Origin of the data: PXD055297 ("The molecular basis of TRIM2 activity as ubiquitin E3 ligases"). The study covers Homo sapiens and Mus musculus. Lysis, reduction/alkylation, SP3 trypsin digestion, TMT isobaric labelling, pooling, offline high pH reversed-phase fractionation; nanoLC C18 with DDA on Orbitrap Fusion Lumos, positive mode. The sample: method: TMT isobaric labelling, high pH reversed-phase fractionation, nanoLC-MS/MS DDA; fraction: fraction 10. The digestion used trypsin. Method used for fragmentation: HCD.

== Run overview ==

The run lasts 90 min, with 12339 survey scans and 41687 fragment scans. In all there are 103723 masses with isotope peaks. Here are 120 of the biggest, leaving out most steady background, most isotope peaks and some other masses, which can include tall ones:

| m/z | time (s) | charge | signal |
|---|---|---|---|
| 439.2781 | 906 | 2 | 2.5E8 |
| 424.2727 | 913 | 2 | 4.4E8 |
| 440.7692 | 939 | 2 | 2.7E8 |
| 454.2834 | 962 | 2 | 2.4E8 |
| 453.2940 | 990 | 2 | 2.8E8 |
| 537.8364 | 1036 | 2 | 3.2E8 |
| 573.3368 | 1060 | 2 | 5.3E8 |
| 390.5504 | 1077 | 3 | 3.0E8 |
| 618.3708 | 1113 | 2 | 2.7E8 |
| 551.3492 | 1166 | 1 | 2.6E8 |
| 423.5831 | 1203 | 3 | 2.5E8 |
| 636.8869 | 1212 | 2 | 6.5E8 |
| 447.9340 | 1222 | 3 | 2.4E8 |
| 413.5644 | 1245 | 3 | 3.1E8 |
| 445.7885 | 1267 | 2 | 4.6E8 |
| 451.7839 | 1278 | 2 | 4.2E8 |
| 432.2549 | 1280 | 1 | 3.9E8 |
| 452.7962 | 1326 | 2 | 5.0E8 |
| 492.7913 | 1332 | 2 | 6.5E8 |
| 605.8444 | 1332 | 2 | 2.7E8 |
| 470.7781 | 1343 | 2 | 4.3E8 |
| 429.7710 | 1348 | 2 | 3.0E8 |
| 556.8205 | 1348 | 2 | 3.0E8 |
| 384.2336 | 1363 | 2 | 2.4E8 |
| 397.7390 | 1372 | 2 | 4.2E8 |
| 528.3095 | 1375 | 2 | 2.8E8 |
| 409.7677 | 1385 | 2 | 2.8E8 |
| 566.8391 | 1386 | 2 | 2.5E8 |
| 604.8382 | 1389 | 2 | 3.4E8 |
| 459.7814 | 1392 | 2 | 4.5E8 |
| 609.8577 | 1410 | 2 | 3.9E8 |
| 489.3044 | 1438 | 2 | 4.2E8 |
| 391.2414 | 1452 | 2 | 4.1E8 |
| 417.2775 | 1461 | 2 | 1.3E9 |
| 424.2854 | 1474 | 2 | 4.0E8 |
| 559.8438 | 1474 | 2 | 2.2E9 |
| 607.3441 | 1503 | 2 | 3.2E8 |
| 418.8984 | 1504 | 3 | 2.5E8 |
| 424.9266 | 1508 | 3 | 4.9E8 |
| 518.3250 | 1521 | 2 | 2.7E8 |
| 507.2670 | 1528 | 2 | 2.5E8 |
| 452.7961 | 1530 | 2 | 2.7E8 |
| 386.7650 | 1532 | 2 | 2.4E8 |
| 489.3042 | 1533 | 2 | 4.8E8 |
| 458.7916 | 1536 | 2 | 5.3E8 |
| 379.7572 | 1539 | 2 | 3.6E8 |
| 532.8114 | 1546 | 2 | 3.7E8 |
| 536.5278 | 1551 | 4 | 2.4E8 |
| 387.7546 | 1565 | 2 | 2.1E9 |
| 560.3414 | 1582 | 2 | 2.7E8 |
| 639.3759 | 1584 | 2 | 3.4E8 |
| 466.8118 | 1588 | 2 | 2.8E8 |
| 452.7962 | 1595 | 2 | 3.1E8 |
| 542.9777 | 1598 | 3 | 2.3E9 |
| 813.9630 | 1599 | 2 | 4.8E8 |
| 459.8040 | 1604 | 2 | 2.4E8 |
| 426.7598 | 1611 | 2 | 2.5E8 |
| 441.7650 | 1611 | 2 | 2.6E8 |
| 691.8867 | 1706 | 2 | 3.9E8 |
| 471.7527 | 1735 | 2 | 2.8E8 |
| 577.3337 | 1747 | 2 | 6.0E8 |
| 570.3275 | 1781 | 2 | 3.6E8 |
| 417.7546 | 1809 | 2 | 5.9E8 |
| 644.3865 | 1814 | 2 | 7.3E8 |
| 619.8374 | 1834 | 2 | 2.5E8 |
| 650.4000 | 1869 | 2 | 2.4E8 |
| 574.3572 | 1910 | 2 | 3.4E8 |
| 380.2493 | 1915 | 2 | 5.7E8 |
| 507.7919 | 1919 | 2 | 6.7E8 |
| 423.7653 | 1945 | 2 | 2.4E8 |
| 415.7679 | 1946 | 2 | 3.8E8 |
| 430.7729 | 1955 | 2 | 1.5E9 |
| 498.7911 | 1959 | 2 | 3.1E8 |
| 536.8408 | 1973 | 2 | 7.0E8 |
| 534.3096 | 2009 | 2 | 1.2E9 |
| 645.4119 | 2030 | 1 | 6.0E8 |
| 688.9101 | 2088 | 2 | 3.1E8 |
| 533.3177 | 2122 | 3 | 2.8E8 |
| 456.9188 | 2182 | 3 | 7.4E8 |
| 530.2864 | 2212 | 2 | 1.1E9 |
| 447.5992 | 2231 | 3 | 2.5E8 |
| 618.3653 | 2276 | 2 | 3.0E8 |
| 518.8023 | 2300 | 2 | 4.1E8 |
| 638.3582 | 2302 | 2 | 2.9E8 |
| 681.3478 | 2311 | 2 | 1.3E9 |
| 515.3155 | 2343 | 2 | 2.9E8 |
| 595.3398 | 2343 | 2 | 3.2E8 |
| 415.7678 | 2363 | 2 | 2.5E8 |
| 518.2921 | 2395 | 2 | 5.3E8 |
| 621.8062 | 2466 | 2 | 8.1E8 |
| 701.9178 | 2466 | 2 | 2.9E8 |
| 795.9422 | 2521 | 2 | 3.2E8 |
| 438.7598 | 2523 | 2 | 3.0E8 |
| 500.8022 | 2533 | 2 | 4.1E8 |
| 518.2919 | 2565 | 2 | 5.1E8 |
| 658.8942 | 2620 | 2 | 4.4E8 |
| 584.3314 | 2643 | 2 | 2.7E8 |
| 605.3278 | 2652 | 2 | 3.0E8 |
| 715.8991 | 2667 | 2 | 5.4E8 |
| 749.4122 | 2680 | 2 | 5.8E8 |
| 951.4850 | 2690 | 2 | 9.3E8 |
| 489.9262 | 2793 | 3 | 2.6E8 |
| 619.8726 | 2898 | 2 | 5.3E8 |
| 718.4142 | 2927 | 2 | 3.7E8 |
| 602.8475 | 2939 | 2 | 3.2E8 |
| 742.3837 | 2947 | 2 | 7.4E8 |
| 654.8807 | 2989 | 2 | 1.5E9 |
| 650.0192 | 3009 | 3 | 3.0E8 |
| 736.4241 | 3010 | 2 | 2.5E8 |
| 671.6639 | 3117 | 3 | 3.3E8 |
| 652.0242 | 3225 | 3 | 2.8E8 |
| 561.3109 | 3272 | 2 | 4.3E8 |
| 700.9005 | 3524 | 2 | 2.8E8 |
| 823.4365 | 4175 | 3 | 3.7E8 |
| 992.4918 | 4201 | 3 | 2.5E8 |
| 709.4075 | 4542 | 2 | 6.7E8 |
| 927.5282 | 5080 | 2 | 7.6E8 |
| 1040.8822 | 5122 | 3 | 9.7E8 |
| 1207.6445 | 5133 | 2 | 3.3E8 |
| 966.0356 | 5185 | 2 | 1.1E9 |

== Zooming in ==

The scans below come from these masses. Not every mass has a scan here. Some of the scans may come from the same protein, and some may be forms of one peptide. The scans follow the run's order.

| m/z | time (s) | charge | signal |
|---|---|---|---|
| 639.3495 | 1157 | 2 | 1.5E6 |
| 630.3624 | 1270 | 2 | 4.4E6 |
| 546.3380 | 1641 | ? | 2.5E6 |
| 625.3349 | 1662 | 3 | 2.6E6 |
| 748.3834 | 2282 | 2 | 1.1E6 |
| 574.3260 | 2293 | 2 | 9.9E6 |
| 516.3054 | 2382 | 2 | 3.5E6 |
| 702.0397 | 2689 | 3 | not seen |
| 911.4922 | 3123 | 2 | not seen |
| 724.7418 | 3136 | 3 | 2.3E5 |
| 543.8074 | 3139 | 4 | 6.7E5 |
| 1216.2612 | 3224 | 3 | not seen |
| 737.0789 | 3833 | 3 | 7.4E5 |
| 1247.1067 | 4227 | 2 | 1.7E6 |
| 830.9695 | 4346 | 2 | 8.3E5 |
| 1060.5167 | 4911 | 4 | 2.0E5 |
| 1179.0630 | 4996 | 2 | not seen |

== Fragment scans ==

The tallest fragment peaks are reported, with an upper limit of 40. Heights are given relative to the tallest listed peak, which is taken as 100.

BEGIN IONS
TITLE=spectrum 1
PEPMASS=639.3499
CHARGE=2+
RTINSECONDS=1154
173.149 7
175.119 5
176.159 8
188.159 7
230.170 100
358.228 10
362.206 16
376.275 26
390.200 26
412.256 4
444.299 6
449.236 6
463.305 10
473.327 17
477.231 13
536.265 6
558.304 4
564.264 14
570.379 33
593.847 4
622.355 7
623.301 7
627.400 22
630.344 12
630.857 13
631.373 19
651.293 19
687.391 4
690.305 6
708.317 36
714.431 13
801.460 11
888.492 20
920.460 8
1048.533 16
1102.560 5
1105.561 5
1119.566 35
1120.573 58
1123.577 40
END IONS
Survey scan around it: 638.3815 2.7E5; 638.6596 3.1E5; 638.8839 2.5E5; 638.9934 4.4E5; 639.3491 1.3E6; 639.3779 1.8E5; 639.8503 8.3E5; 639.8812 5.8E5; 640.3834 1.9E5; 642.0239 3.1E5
Potential peptides:
- [+229.1629]-C[+57.0215]SSSGPPK[+229.1629] (confidence 99%)
Source protein: Transmembrane protein 132A (Tmem132a, Q922P8)
Fragment ions:
m/z 376.28: y1 +K[+229.1629]
m/z 473.33: y2 +P
m/z 570.38: y3 +P
m/z 627.40: y4 +G
m/z 714.43: y5 +S
m/z 801.46: y6 +S
m/z 888.49: y7 +S
m/z 390.20: b1 +[+229.1629]-C[+57.0215]
m/z 477.23: b2 +S
m/z 564.26: b3 +S
m/z 651.29: b4 +S
m/z 708.32: b5 +G
m/z 690.31: b5-H2O
m/z 362.21: a1
m/z 449.24: a2
m/z 536.27: a3
m/z 623.30: a4
m/z 630.34: precursor-H2O++
m/z 230.17: cleaved tag

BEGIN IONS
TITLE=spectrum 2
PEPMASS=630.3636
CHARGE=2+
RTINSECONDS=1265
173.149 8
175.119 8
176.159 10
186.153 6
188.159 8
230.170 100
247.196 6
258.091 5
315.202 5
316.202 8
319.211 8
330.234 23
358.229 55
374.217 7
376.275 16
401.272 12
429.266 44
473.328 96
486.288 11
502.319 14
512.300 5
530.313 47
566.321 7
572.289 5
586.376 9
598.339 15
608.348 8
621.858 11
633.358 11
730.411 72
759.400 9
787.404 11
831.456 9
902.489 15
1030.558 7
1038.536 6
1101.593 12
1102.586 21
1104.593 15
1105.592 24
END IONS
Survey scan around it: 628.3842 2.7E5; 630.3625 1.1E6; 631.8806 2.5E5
Potential peptides:
- [+229.1629]-QATPC[+57.0215]PK[+229.1629] (confidence 99%)
Source protein: Recombining binding protein suppressor of hairless (Rbpj, P31266)
Fragment ions:
m/z 376.28: y1 +K[+229.1629]
m/z 473.33: y2 +P
m/z 633.36: y3 +C[+57.0215]
m/z 730.41: y4 +P
m/z 831.46: y5 +T
m/z 902.49: y6 +A
m/z 358.23: b1 +[+229.1629]-Q
m/z 429.27: b2 +A
m/z 530.31: b3 +T
m/z 512.30: b3-H2O
m/z 330.23: a1
m/z 401.27: a2
m/z 502.32: a3
m/z 258.09: PC[+57.0215] internal
m/z 230.17: cleaved tag

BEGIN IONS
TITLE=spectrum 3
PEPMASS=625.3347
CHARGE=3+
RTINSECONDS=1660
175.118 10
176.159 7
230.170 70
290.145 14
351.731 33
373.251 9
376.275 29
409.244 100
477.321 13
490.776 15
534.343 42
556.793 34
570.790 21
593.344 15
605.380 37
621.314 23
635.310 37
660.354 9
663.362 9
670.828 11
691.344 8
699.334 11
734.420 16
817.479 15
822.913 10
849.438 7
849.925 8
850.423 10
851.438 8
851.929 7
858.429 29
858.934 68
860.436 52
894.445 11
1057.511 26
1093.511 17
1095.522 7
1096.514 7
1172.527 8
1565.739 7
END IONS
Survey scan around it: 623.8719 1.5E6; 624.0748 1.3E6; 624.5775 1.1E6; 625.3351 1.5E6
Potential peptides:
- [+229.1629]-K[+229.1629]DDYC[+57.0215]EAGTK[+229.1629] (confidence 99%)
Source protein: Leucine-rich repeat transmembrane protein FLRT2 (Flrt2, Q8BLU0)
Fragment ions:
m/z 376.28: y1 +K[+229.1629]
m/z 477.32: y2 +T
m/z 534.34: y3 +G
m/z 605.38: y4 +A
m/z 734.42: y5 +E
m/z 894.45: y6 +C[+57.0215]
m/z 1057.51: y7 +Y
m/z 1172.53: y8 +D
m/z 351.73: b2++ +[+229.1629]-K[+229.1629]D
m/z 817.48: b3 +D
m/z 409.24: b3++
m/z 490.78: b4++ +Y
m/z 570.79: b5++ +C[+57.0215]
m/z 635.31: b6++ +E
m/z 670.83: b7++ +A
m/z 699.33: b8++ +G
m/z 230.17: cleaved tag

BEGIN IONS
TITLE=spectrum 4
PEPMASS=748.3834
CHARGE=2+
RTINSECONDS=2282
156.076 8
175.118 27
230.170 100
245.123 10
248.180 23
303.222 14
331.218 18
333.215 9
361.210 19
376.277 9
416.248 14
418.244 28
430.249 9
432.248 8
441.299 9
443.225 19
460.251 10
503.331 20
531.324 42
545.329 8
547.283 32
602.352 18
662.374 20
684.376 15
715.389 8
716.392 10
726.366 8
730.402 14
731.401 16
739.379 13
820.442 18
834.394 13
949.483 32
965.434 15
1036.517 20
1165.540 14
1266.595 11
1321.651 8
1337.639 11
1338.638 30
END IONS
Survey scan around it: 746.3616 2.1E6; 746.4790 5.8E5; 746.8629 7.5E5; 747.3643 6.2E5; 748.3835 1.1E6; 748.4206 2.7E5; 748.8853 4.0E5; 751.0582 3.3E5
Potential peptides:
- [+229.1629]-TSLMSAESPTSR (confidence 99%)
Source protein: Presenilin-2 (Psen2, Q61144)
Fragment ions:
m/z 175.12: y1 +R
m/z 460.25: y4 +PTS
m/z 547.28: y5 +S
m/z 834.39: y8 +SAE
m/z 965.43: y9 +M
m/z 1165.54: y11 +SL
m/z 331.22: b1 +[+229.1629]-T
m/z 662.37: b4 +SLM
m/z 820.44: b6 +SA
m/z 949.48: b7 +E
m/z 1036.52: b8 +S
m/z 1321.65: b11 +PTS
m/z 245.12: y2-NH3
m/z 443.23: y4-NH3
m/z 731.40: b5-H2O
m/z 303.22: a1
m/z 739.38: precursor-H2O++
m/z 230.17: cleaved tag

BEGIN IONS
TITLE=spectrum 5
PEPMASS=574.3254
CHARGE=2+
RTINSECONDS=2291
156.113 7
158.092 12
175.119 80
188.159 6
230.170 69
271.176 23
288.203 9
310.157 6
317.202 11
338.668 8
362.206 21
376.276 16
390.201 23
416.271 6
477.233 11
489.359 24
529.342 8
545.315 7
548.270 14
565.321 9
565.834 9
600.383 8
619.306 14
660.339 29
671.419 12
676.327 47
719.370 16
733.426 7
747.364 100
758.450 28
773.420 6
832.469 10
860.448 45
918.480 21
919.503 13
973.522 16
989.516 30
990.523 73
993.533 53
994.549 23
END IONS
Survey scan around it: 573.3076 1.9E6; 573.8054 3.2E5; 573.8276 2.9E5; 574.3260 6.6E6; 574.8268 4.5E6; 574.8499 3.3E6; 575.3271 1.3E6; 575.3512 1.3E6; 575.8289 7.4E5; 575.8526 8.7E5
Potential peptides:
- [+229.1629]-C[+57.0215]SAAGAILR (confidence 99%)
Source protein: Recombining binding protein suppressor of hairless (Rbpj, P31266)
Fragment ions:
m/z 175.12: y1 +R
m/z 288.20: y2 +L
m/z 529.34: y5 +GAI
m/z 600.38: y6 +A
m/z 671.42: y7 +A
m/z 758.45: y8 +S
m/z 390.20: b1 +[+229.1629]-C[+57.0215]
m/z 477.23: b2 +S
m/z 548.27: b3 +A
m/z 619.31: b4 +A
m/z 676.33: b5 +G
m/z 747.36: b6 +A
m/z 860.45: b7 +I
m/z 158.09: y1-NH3
m/z 271.18: y2-NH3
m/z 362.21: a1
m/z 719.37: a6
m/z 565.32: precursor-H2O++
m/z 230.17: cleaved tag

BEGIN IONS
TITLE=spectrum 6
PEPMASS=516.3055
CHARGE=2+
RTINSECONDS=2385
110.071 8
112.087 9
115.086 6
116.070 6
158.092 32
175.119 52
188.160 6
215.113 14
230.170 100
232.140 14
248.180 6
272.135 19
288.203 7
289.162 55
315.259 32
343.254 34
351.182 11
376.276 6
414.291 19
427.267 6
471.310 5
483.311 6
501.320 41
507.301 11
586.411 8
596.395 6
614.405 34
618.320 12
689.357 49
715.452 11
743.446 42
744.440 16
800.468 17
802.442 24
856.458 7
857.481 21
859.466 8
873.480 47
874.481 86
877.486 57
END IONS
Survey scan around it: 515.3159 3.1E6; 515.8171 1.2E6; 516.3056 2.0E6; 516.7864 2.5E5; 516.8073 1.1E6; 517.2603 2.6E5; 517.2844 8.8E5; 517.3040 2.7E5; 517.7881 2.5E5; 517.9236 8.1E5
Potential peptides:
- [+229.1629]-IASLEGGR (confidence 99%)
Source protein: Transmembrane protein 132A (Tmem132a, Q922P8)
Fragment ions:
m/z 175.12: y1 +R
m/z 232.14: y2 +G
m/z 289.16: y3 +G
m/z 618.32: y6 +SLE
m/z 689.36: y7 +A
m/z 343.25: b1 +[+229.1629]-I
m/z 414.29: b2 +A
m/z 501.32: b3 +S
m/z 614.41: b4 +L
m/z 743.45: b5 +E
m/z 800.47: b6 +G
m/z 158.09: y1-NH3
m/z 215.11: y2-NH3
m/z 272.14: y3-NH3
m/z 483.31: b3-H2O
m/z 596.40: b4-H2O
m/z 315.26: a1
m/z 586.41: a4
m/z 715.45: a5
m/z 507.30: precursor-H2O++
m/z 112.09: imm. R-NH3
m/z 230.17: cleaved tag

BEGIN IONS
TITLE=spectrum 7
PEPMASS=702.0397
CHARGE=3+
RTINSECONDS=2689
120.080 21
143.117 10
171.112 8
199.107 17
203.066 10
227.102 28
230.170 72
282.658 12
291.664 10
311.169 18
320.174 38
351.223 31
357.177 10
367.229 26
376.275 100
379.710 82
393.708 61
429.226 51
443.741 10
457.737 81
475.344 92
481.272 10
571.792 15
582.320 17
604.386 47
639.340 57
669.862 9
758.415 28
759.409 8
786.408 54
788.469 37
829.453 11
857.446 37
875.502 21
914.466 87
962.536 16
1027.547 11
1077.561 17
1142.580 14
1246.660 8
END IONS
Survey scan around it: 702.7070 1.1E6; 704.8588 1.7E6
Potential peptides:
- [+229.1629]-HGGTGFAGIDSSSPEVK[+229.1629] (confidence 99%)
Source protein: Poly(rC)-binding protein 1 (Pcbp1, P60335)
Fragment ions:
m/z 376.28: y1 +K[+229.1629]
m/z 475.34: y2 +V
m/z 604.39: y3 +E
m/z 351.22: y4++ +P
m/z 788.47: y5 +S
m/z 875.50: y6 +S
m/z 962.54: y7 +S
m/z 1077.56: y8 +D
m/z 367.23: b1 +[+229.1629]-H
m/z 481.27: b3 +GG
m/z 582.32: b4 +T
m/z 291.66: b4++
m/z 639.34: b5 +G
m/z 320.17: b5++
m/z 786.41: b6 +F
m/z 393.71: b6++
m/z 857.45: b7 +A
m/z 429.23: b7++
m/z 914.47: b8 +G
m/z 457.74: b8++
m/z 1027.55: b9 +I
m/z 1142.58: b10 +D
m/z 571.79: b10++
m/z 282.66: b4-H2O++
m/z 311.17: b5-H2O++
m/z 758.42: a6
m/z 829.45: a7
m/z 143.12: GI-CO internal
m/z 171.11: GI internal
m/z 199.11: PE-CO internal
m/z 203.07: DS internal
m/z 227.10: PE internal
m/z 357.18: AGID internal
m/z 120.08: imm. F
m/z 230.17: cleaved tag

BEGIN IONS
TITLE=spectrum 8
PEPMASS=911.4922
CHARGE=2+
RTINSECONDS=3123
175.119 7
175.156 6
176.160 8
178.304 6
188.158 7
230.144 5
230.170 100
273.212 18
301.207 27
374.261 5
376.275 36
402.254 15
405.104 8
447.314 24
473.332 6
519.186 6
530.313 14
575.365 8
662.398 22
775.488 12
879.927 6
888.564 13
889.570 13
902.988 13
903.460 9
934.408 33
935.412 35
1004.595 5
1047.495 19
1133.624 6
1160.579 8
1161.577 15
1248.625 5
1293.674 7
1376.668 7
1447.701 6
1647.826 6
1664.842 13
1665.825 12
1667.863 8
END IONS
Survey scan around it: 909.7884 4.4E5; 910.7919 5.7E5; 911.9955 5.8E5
Potential peptides:
- [+229.1629]-ATQC[+57.0215]EDLLSQAK[+229.1629] (confidence 99%)
Source protein: Arf-GAP with SH3 domain, ANK repeat and PH domain-containing protein 1 (Asap1, Q9QWY8)
Fragment ions:
m/z 376.28: y1 +K[+229.1629]
m/z 447.31: y2 +A
m/z 575.37: y3 +Q
m/z 662.40: y4 +S
m/z 775.49: y5 +L
m/z 888.56: y6 +L
m/z 301.21: b1 +[+229.1629]-A
m/z 402.25: b2 +T
m/z 530.31: b3 +Q
m/z 934.41: b6 +C[+57.0215]ED
m/z 1047.50: b7 +L
m/z 1160.58: b8 +L
m/z 273.21: a1
m/z 374.26: a2
m/z 902.99: precursor-NH3++
m/z 405.10: C[+57.0215]ED internal
m/z 519.19: TQC[+57.0215]E internal
m/z 230.17: cleaved tag
m/z 889.57: y6 isotope
m/z 935.41: b6 isotope

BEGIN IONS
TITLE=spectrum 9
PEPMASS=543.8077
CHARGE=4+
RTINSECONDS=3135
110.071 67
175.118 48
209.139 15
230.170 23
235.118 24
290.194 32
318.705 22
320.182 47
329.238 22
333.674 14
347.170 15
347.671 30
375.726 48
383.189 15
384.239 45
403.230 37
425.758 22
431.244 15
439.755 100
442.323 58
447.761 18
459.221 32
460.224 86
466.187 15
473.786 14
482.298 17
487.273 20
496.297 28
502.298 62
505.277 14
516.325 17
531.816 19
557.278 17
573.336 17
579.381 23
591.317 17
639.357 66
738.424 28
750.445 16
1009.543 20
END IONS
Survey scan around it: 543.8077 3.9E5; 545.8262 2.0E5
Potential peptides:
- [+229.1629]-VIHGNQIATN[+0.9840]GVVHVIDR (confidence 98%)
Source protein: Periostin (Postn, Q62009)
Fragment ions:
m/z 175.12: y1 +R
m/z 403.23: y3 +ID
m/z 502.30: y4 +V
m/z 639.36: y5 +H
m/z 320.18: y5++
m/z 738.42: y6 +V
m/z 447.76: y8++ +GV
m/z 1009.54: y9 +N[+0.9840]
m/z 505.28: y9++
m/z 591.32: y11++ +AT
m/z 329.24: b1 +[+229.1629]-V
m/z 442.32: b2 +I
m/z 579.38: b3 +H
m/z 290.19: b3++
m/z 318.71: b4++ +G
m/z 750.45: b5 +N
m/z 375.73: b5++
m/z 439.76: b6++ +Q
m/z 496.30: b7++ +I
m/z 531.82: b8++ +A
m/z 431.24: b6-NH3++
m/z 573.34: b9-H2O++
m/z 110.07: imm. H
m/z 230.17: cleaved tag

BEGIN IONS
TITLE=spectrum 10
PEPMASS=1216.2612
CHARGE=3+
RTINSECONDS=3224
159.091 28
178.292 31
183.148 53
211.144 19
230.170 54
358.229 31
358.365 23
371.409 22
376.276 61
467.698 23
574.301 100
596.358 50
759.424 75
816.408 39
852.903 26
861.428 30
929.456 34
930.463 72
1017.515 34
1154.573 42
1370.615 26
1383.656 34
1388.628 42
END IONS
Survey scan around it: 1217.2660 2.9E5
Potential peptides:
- [+229.1629]-QTN[+0.9840]NQNWGSQPIAQQPLQGGDHSGNYGYK[+229.1629] (confidence 85%)
Source protein: Heterogeneous nuclear ribonucleoprotein Q (Syncrip, Q7TMK9)
Fragment ions:
m/z 376.28: y1 +K[+229.1629]
m/z 596.36: y3 +GY
m/z 759.42: y4 +Y
m/z 1017.52: y7 +SGN
m/z 1154.57: y8 +H
m/z 1383.66: y11 +GGD
m/z 861.43: y14++ +PLQ
m/z 358.23: b1 +[+229.1629]-Q
m/z 574.30: b3 +TN[+0.9840]
m/z 816.41: b5 +NQ
m/z 930.46: b6 +N
m/z 1388.63: b10
m/z 852.90: y14-NH3++
m/z 1370.62: b10-H2O
m/z 183.15: PI-CO internal
m/z 211.14: PI internal
m/z 159.09: imm. W
m/z 230.17: cleaved tag

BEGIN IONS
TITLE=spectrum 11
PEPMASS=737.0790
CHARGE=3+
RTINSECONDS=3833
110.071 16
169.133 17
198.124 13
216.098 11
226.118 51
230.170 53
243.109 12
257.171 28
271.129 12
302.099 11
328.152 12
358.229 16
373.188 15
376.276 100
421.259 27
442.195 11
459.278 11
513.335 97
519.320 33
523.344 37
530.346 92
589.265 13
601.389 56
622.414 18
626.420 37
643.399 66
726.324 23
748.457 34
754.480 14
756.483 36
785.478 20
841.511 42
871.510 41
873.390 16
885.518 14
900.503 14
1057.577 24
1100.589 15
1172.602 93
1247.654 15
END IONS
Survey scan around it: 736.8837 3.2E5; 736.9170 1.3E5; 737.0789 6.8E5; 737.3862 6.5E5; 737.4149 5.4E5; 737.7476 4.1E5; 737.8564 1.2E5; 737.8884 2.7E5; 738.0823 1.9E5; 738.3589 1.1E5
Potential peptides:
- [+229.1629]-QTALLDADDPVSQLHK[+229.1629] (confidence 99%)
Source protein: Recombining binding protein suppressor of hairless (Rbpj, P31266)
Fragment ions:
m/z 376.28: y1 +K[+229.1629]
m/z 513.34: y2 +H
m/z 257.17: y2++
m/z 626.42: y3 +L
m/z 754.48: y4 +Q
m/z 841.51: y5 +S
m/z 421.26: y5++
m/z 519.32: y7++ +PV
m/z 358.23: b1 +[+229.1629]-Q
m/z 459.28: b2 +T
m/z 643.40: b4 +AL
m/z 756.48: b5 +L
m/z 871.51: b6 +D
m/z 1057.58: b8 +AD
m/z 1172.60: b9 +D
m/z 216.10: SQ internal
m/z 302.10: DAD internal
m/z 110.07: imm. H
m/z 230.17: cleaved tag

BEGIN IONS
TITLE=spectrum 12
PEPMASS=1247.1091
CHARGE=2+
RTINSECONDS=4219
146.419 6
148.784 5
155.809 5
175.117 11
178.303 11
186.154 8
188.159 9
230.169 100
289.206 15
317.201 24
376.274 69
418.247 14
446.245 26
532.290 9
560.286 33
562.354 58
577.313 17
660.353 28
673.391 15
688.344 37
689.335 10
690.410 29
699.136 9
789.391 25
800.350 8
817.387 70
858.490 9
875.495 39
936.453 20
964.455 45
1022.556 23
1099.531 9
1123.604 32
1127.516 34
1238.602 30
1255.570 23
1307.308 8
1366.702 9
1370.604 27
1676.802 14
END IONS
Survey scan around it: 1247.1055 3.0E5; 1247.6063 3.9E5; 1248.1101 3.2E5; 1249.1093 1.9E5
Potential peptides:
- [+229.1629]-SENQEFYQDTFGQQWK[+229.1629] (confidence 99%)
Source protein: Heterogeneous nuclear ribonucleoprotein Q (Syncrip, Q7TMK9)
Fragment ions:
m/z 376.27: y1 +K[+229.1629]
m/z 562.35: y2 +W
m/z 690.41: y3 +Q
m/z 875.50: y5 +GQ
m/z 1022.56: y6 +F
m/z 1123.60: y7 +T
m/z 1366.70: y9 +QD
m/z 317.20: b1 +[+229.1629]-S
m/z 446.25: b2 +E
m/z 560.29: b3 +N
m/z 688.34: b4 +Q
m/z 817.39: b5 +E
m/z 964.46: b6 +F
m/z 1127.52: b7 +Y
m/z 1255.57: b8 +Q
m/z 1370.60: b9 +D
m/z 673.39: y3-NH3
m/z 800.35: b5-NH3
m/z 289.21: a1
m/z 418.25: a2
m/z 532.29: a3
m/z 660.35: a4
m/z 789.39: a5
m/z 936.45: a6
m/z 1238.60: precursor-NH3++
m/z 230.17: cleaved tag

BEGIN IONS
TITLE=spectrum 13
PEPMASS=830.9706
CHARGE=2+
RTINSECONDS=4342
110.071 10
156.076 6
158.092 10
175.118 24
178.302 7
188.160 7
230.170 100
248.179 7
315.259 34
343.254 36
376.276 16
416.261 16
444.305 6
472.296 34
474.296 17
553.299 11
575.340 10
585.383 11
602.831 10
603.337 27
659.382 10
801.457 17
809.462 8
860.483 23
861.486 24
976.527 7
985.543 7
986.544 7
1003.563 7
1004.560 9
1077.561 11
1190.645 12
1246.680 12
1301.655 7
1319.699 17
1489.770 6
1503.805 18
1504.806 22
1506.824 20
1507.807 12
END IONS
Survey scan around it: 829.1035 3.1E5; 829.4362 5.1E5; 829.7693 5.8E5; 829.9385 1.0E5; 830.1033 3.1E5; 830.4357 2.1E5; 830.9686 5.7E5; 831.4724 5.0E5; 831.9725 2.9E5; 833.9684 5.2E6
Potential peptides:
- [+229.1629]-IELTDTTLEQIR (confidence 99%)
Source protein: Transmembrane protein 132A (Tmem132a, Q922P8)
Fragment ions:
m/z 175.12: y1 +R
m/z 416.26: y3 +QI
m/z 860.48: y7
m/z 343.25: b1 +[+229.1629]-I
m/z 472.30: b2 +E
m/z 585.38: b3 +L
m/z 801.46: b5 +TD
m/z 1003.56: b7 +TT
m/z 158.09: y1-NH3
m/z 1301.66: y11-NH3
m/z 985.54: b7-H2O
m/z 315.26: a1
m/z 444.31: a2
m/z 230.17: cleaved tag
m/z 861.49: y7 isotope
m/z 986.54: b7-H2O isotope

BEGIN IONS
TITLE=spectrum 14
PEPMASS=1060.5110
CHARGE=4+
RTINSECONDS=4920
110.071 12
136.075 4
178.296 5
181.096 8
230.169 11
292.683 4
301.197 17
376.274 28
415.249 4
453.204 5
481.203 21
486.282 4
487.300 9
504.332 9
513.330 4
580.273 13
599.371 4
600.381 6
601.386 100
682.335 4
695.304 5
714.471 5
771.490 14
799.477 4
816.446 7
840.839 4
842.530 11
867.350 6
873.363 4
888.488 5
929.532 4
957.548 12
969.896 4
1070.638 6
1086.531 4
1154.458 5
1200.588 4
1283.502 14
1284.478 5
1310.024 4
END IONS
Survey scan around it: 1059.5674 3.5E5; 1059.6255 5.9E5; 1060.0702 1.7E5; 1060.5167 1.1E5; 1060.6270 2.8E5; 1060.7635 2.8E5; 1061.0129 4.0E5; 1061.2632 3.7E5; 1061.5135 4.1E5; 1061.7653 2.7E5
Potential peptides:
- [+42.0106]-ATEHVNGNGTEEPM[+15.9949]DTTSAVIHSENFQTLLDAGLPQK[+229.1629] (confidence 90%)
Source protein: Heterogeneous nuclear ribonucleoprotein Q (Syncrip, Q7TMK9)
Fragment ions:
m/z 376.27: y1 +K[+229.1629]
m/z 504.33: y2 +Q
m/z 601.39: y3 +P
m/z 301.20: y3++
m/z 714.47: y4 +L
m/z 771.49: y5 +G
m/z 842.53: y6 +A
m/z 957.55: y7 +D
m/z 1070.64: y8 +L
m/z 481.20: b4
m/z 580.27: b5 +V
m/z 292.68: y3-NH3++
m/z 110.07: imm. H
m/z 230.17: cleaved tag

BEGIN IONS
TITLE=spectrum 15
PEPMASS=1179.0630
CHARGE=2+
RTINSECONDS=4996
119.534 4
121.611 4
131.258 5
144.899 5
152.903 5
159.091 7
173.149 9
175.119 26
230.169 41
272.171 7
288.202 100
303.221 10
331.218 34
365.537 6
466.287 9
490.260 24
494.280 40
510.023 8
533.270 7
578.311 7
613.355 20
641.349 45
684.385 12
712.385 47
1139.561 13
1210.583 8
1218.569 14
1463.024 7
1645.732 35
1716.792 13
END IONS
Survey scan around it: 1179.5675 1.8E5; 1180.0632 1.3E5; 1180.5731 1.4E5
Potential peptides:
- [+229.1629]-TYFAPSNEAWENLDSDIR (confidence 99%)
Source protein: Periostin (Postn, Q62009)
Fragment ions:
m/z 175.12: y1 +R
m/z 288.20: y2 +I
m/z 490.26: y4 +SD
m/z 1218.57: y10
m/z 1645.73: y14
m/z 1716.79: y15 +A
m/z 331.22: b1 +[+229.1629]-T
m/z 494.28: b2 +Y
m/z 641.35: b3 +F
m/z 712.39: b4 +A
m/z 1139.56: b8
m/z 1210.58: b9 +A
m/z 303.22: a1
m/z 466.29: a2
m/z 613.36: a3
m/z 159.09: imm. W
m/z 230.17: cleaved tag

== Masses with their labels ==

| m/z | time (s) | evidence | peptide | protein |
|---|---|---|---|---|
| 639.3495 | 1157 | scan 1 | [+229.1629]-C[+57.0215]SSSGPPK[+229.1629] | Tmem132a |
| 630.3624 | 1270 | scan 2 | [+229.1629]-QATPC[+57.0215]PK[+229.1629] | Rbpj |
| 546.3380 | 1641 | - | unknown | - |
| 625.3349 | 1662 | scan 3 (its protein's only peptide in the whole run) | [+229.1629]-K[+229.1629]DDYC[+57.0215]EAGTK[+229.1629] | Flrt2 (rests on one peptide) |
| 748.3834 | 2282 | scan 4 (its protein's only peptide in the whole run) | [+229.1629]-TSLMSAESPTSR | Psen2 (rests on one peptide) |
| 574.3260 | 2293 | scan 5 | [+229.1629]-C[+57.0215]SAAGAILR | Rbpj |
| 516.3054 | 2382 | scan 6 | [+229.1629]-IASLEGGR | Tmem132a |
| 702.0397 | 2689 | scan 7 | [+229.1629]-HGGTGFAGIDSSSPEVK[+229.1629] | Pcbp1 |
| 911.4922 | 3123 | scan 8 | [+229.1629]-ATQC[+57.0215]EDLLSQAK[+229.1629] | Asap1 |
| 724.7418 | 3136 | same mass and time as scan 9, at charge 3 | [+229.1629]-VIHGNQIATN[+0.9840]GVVHVIDR | Postn |
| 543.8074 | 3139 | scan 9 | [+229.1629]-VIHGNQIATN[+0.9840]GVVHVIDR | Postn |
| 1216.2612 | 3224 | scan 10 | [+229.1629]-QTN[+0.9840]NQNWGSQPIAQQPLQGGDHSGNYGYK[+229.1629] | Syncrip |
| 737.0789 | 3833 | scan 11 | [+229.1629]-QTALLDADDPVSQLHK[+229.1629] | Rbpj |
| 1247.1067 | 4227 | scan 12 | [+229.1629]-SENQEFYQDTFGQQWK[+229.1629] | Syncrip |
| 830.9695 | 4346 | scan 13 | [+229.1629]-IELTDTTLEQIR | Tmem132a |
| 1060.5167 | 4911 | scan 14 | [+42.0106]-ATEHVNGNGTEEPM[+15.9949]DTTSAVIHSENFQTLLDAGLPQK[+229.1629] | Syncrip |
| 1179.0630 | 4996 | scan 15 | [+229.1629]-TYFAPSNEAWENLDSDIR | Postn |

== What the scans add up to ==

- Scans 1, 6 and 13: 3 peptides of Transmembrane protein 132A (Tmem132a, Q922P8). These scans cover residues 495-506, 587-594 and 906-913 of its 1018 residues.
- Scans 2, 5 and 11: 3 peptides of Recombining binding protein suppressor of hairless (Rbpj, P31266). These scans cover residues 296-311, 335-341 and 480-488 of its 526 residues.
- Scans 9 and 15: 2 peptides of Periostin (Postn, Q62009). These scans cover residues 135-152 and 213-230 of its 838 residues.
- Scans 10, 12 and 14: 3 peptides of Heterogeneous nuclear ribonucleoprotein Q (Syncrip, Q7TMK9). These scans cover residues 2-38 and 579-623 of its 623 residues.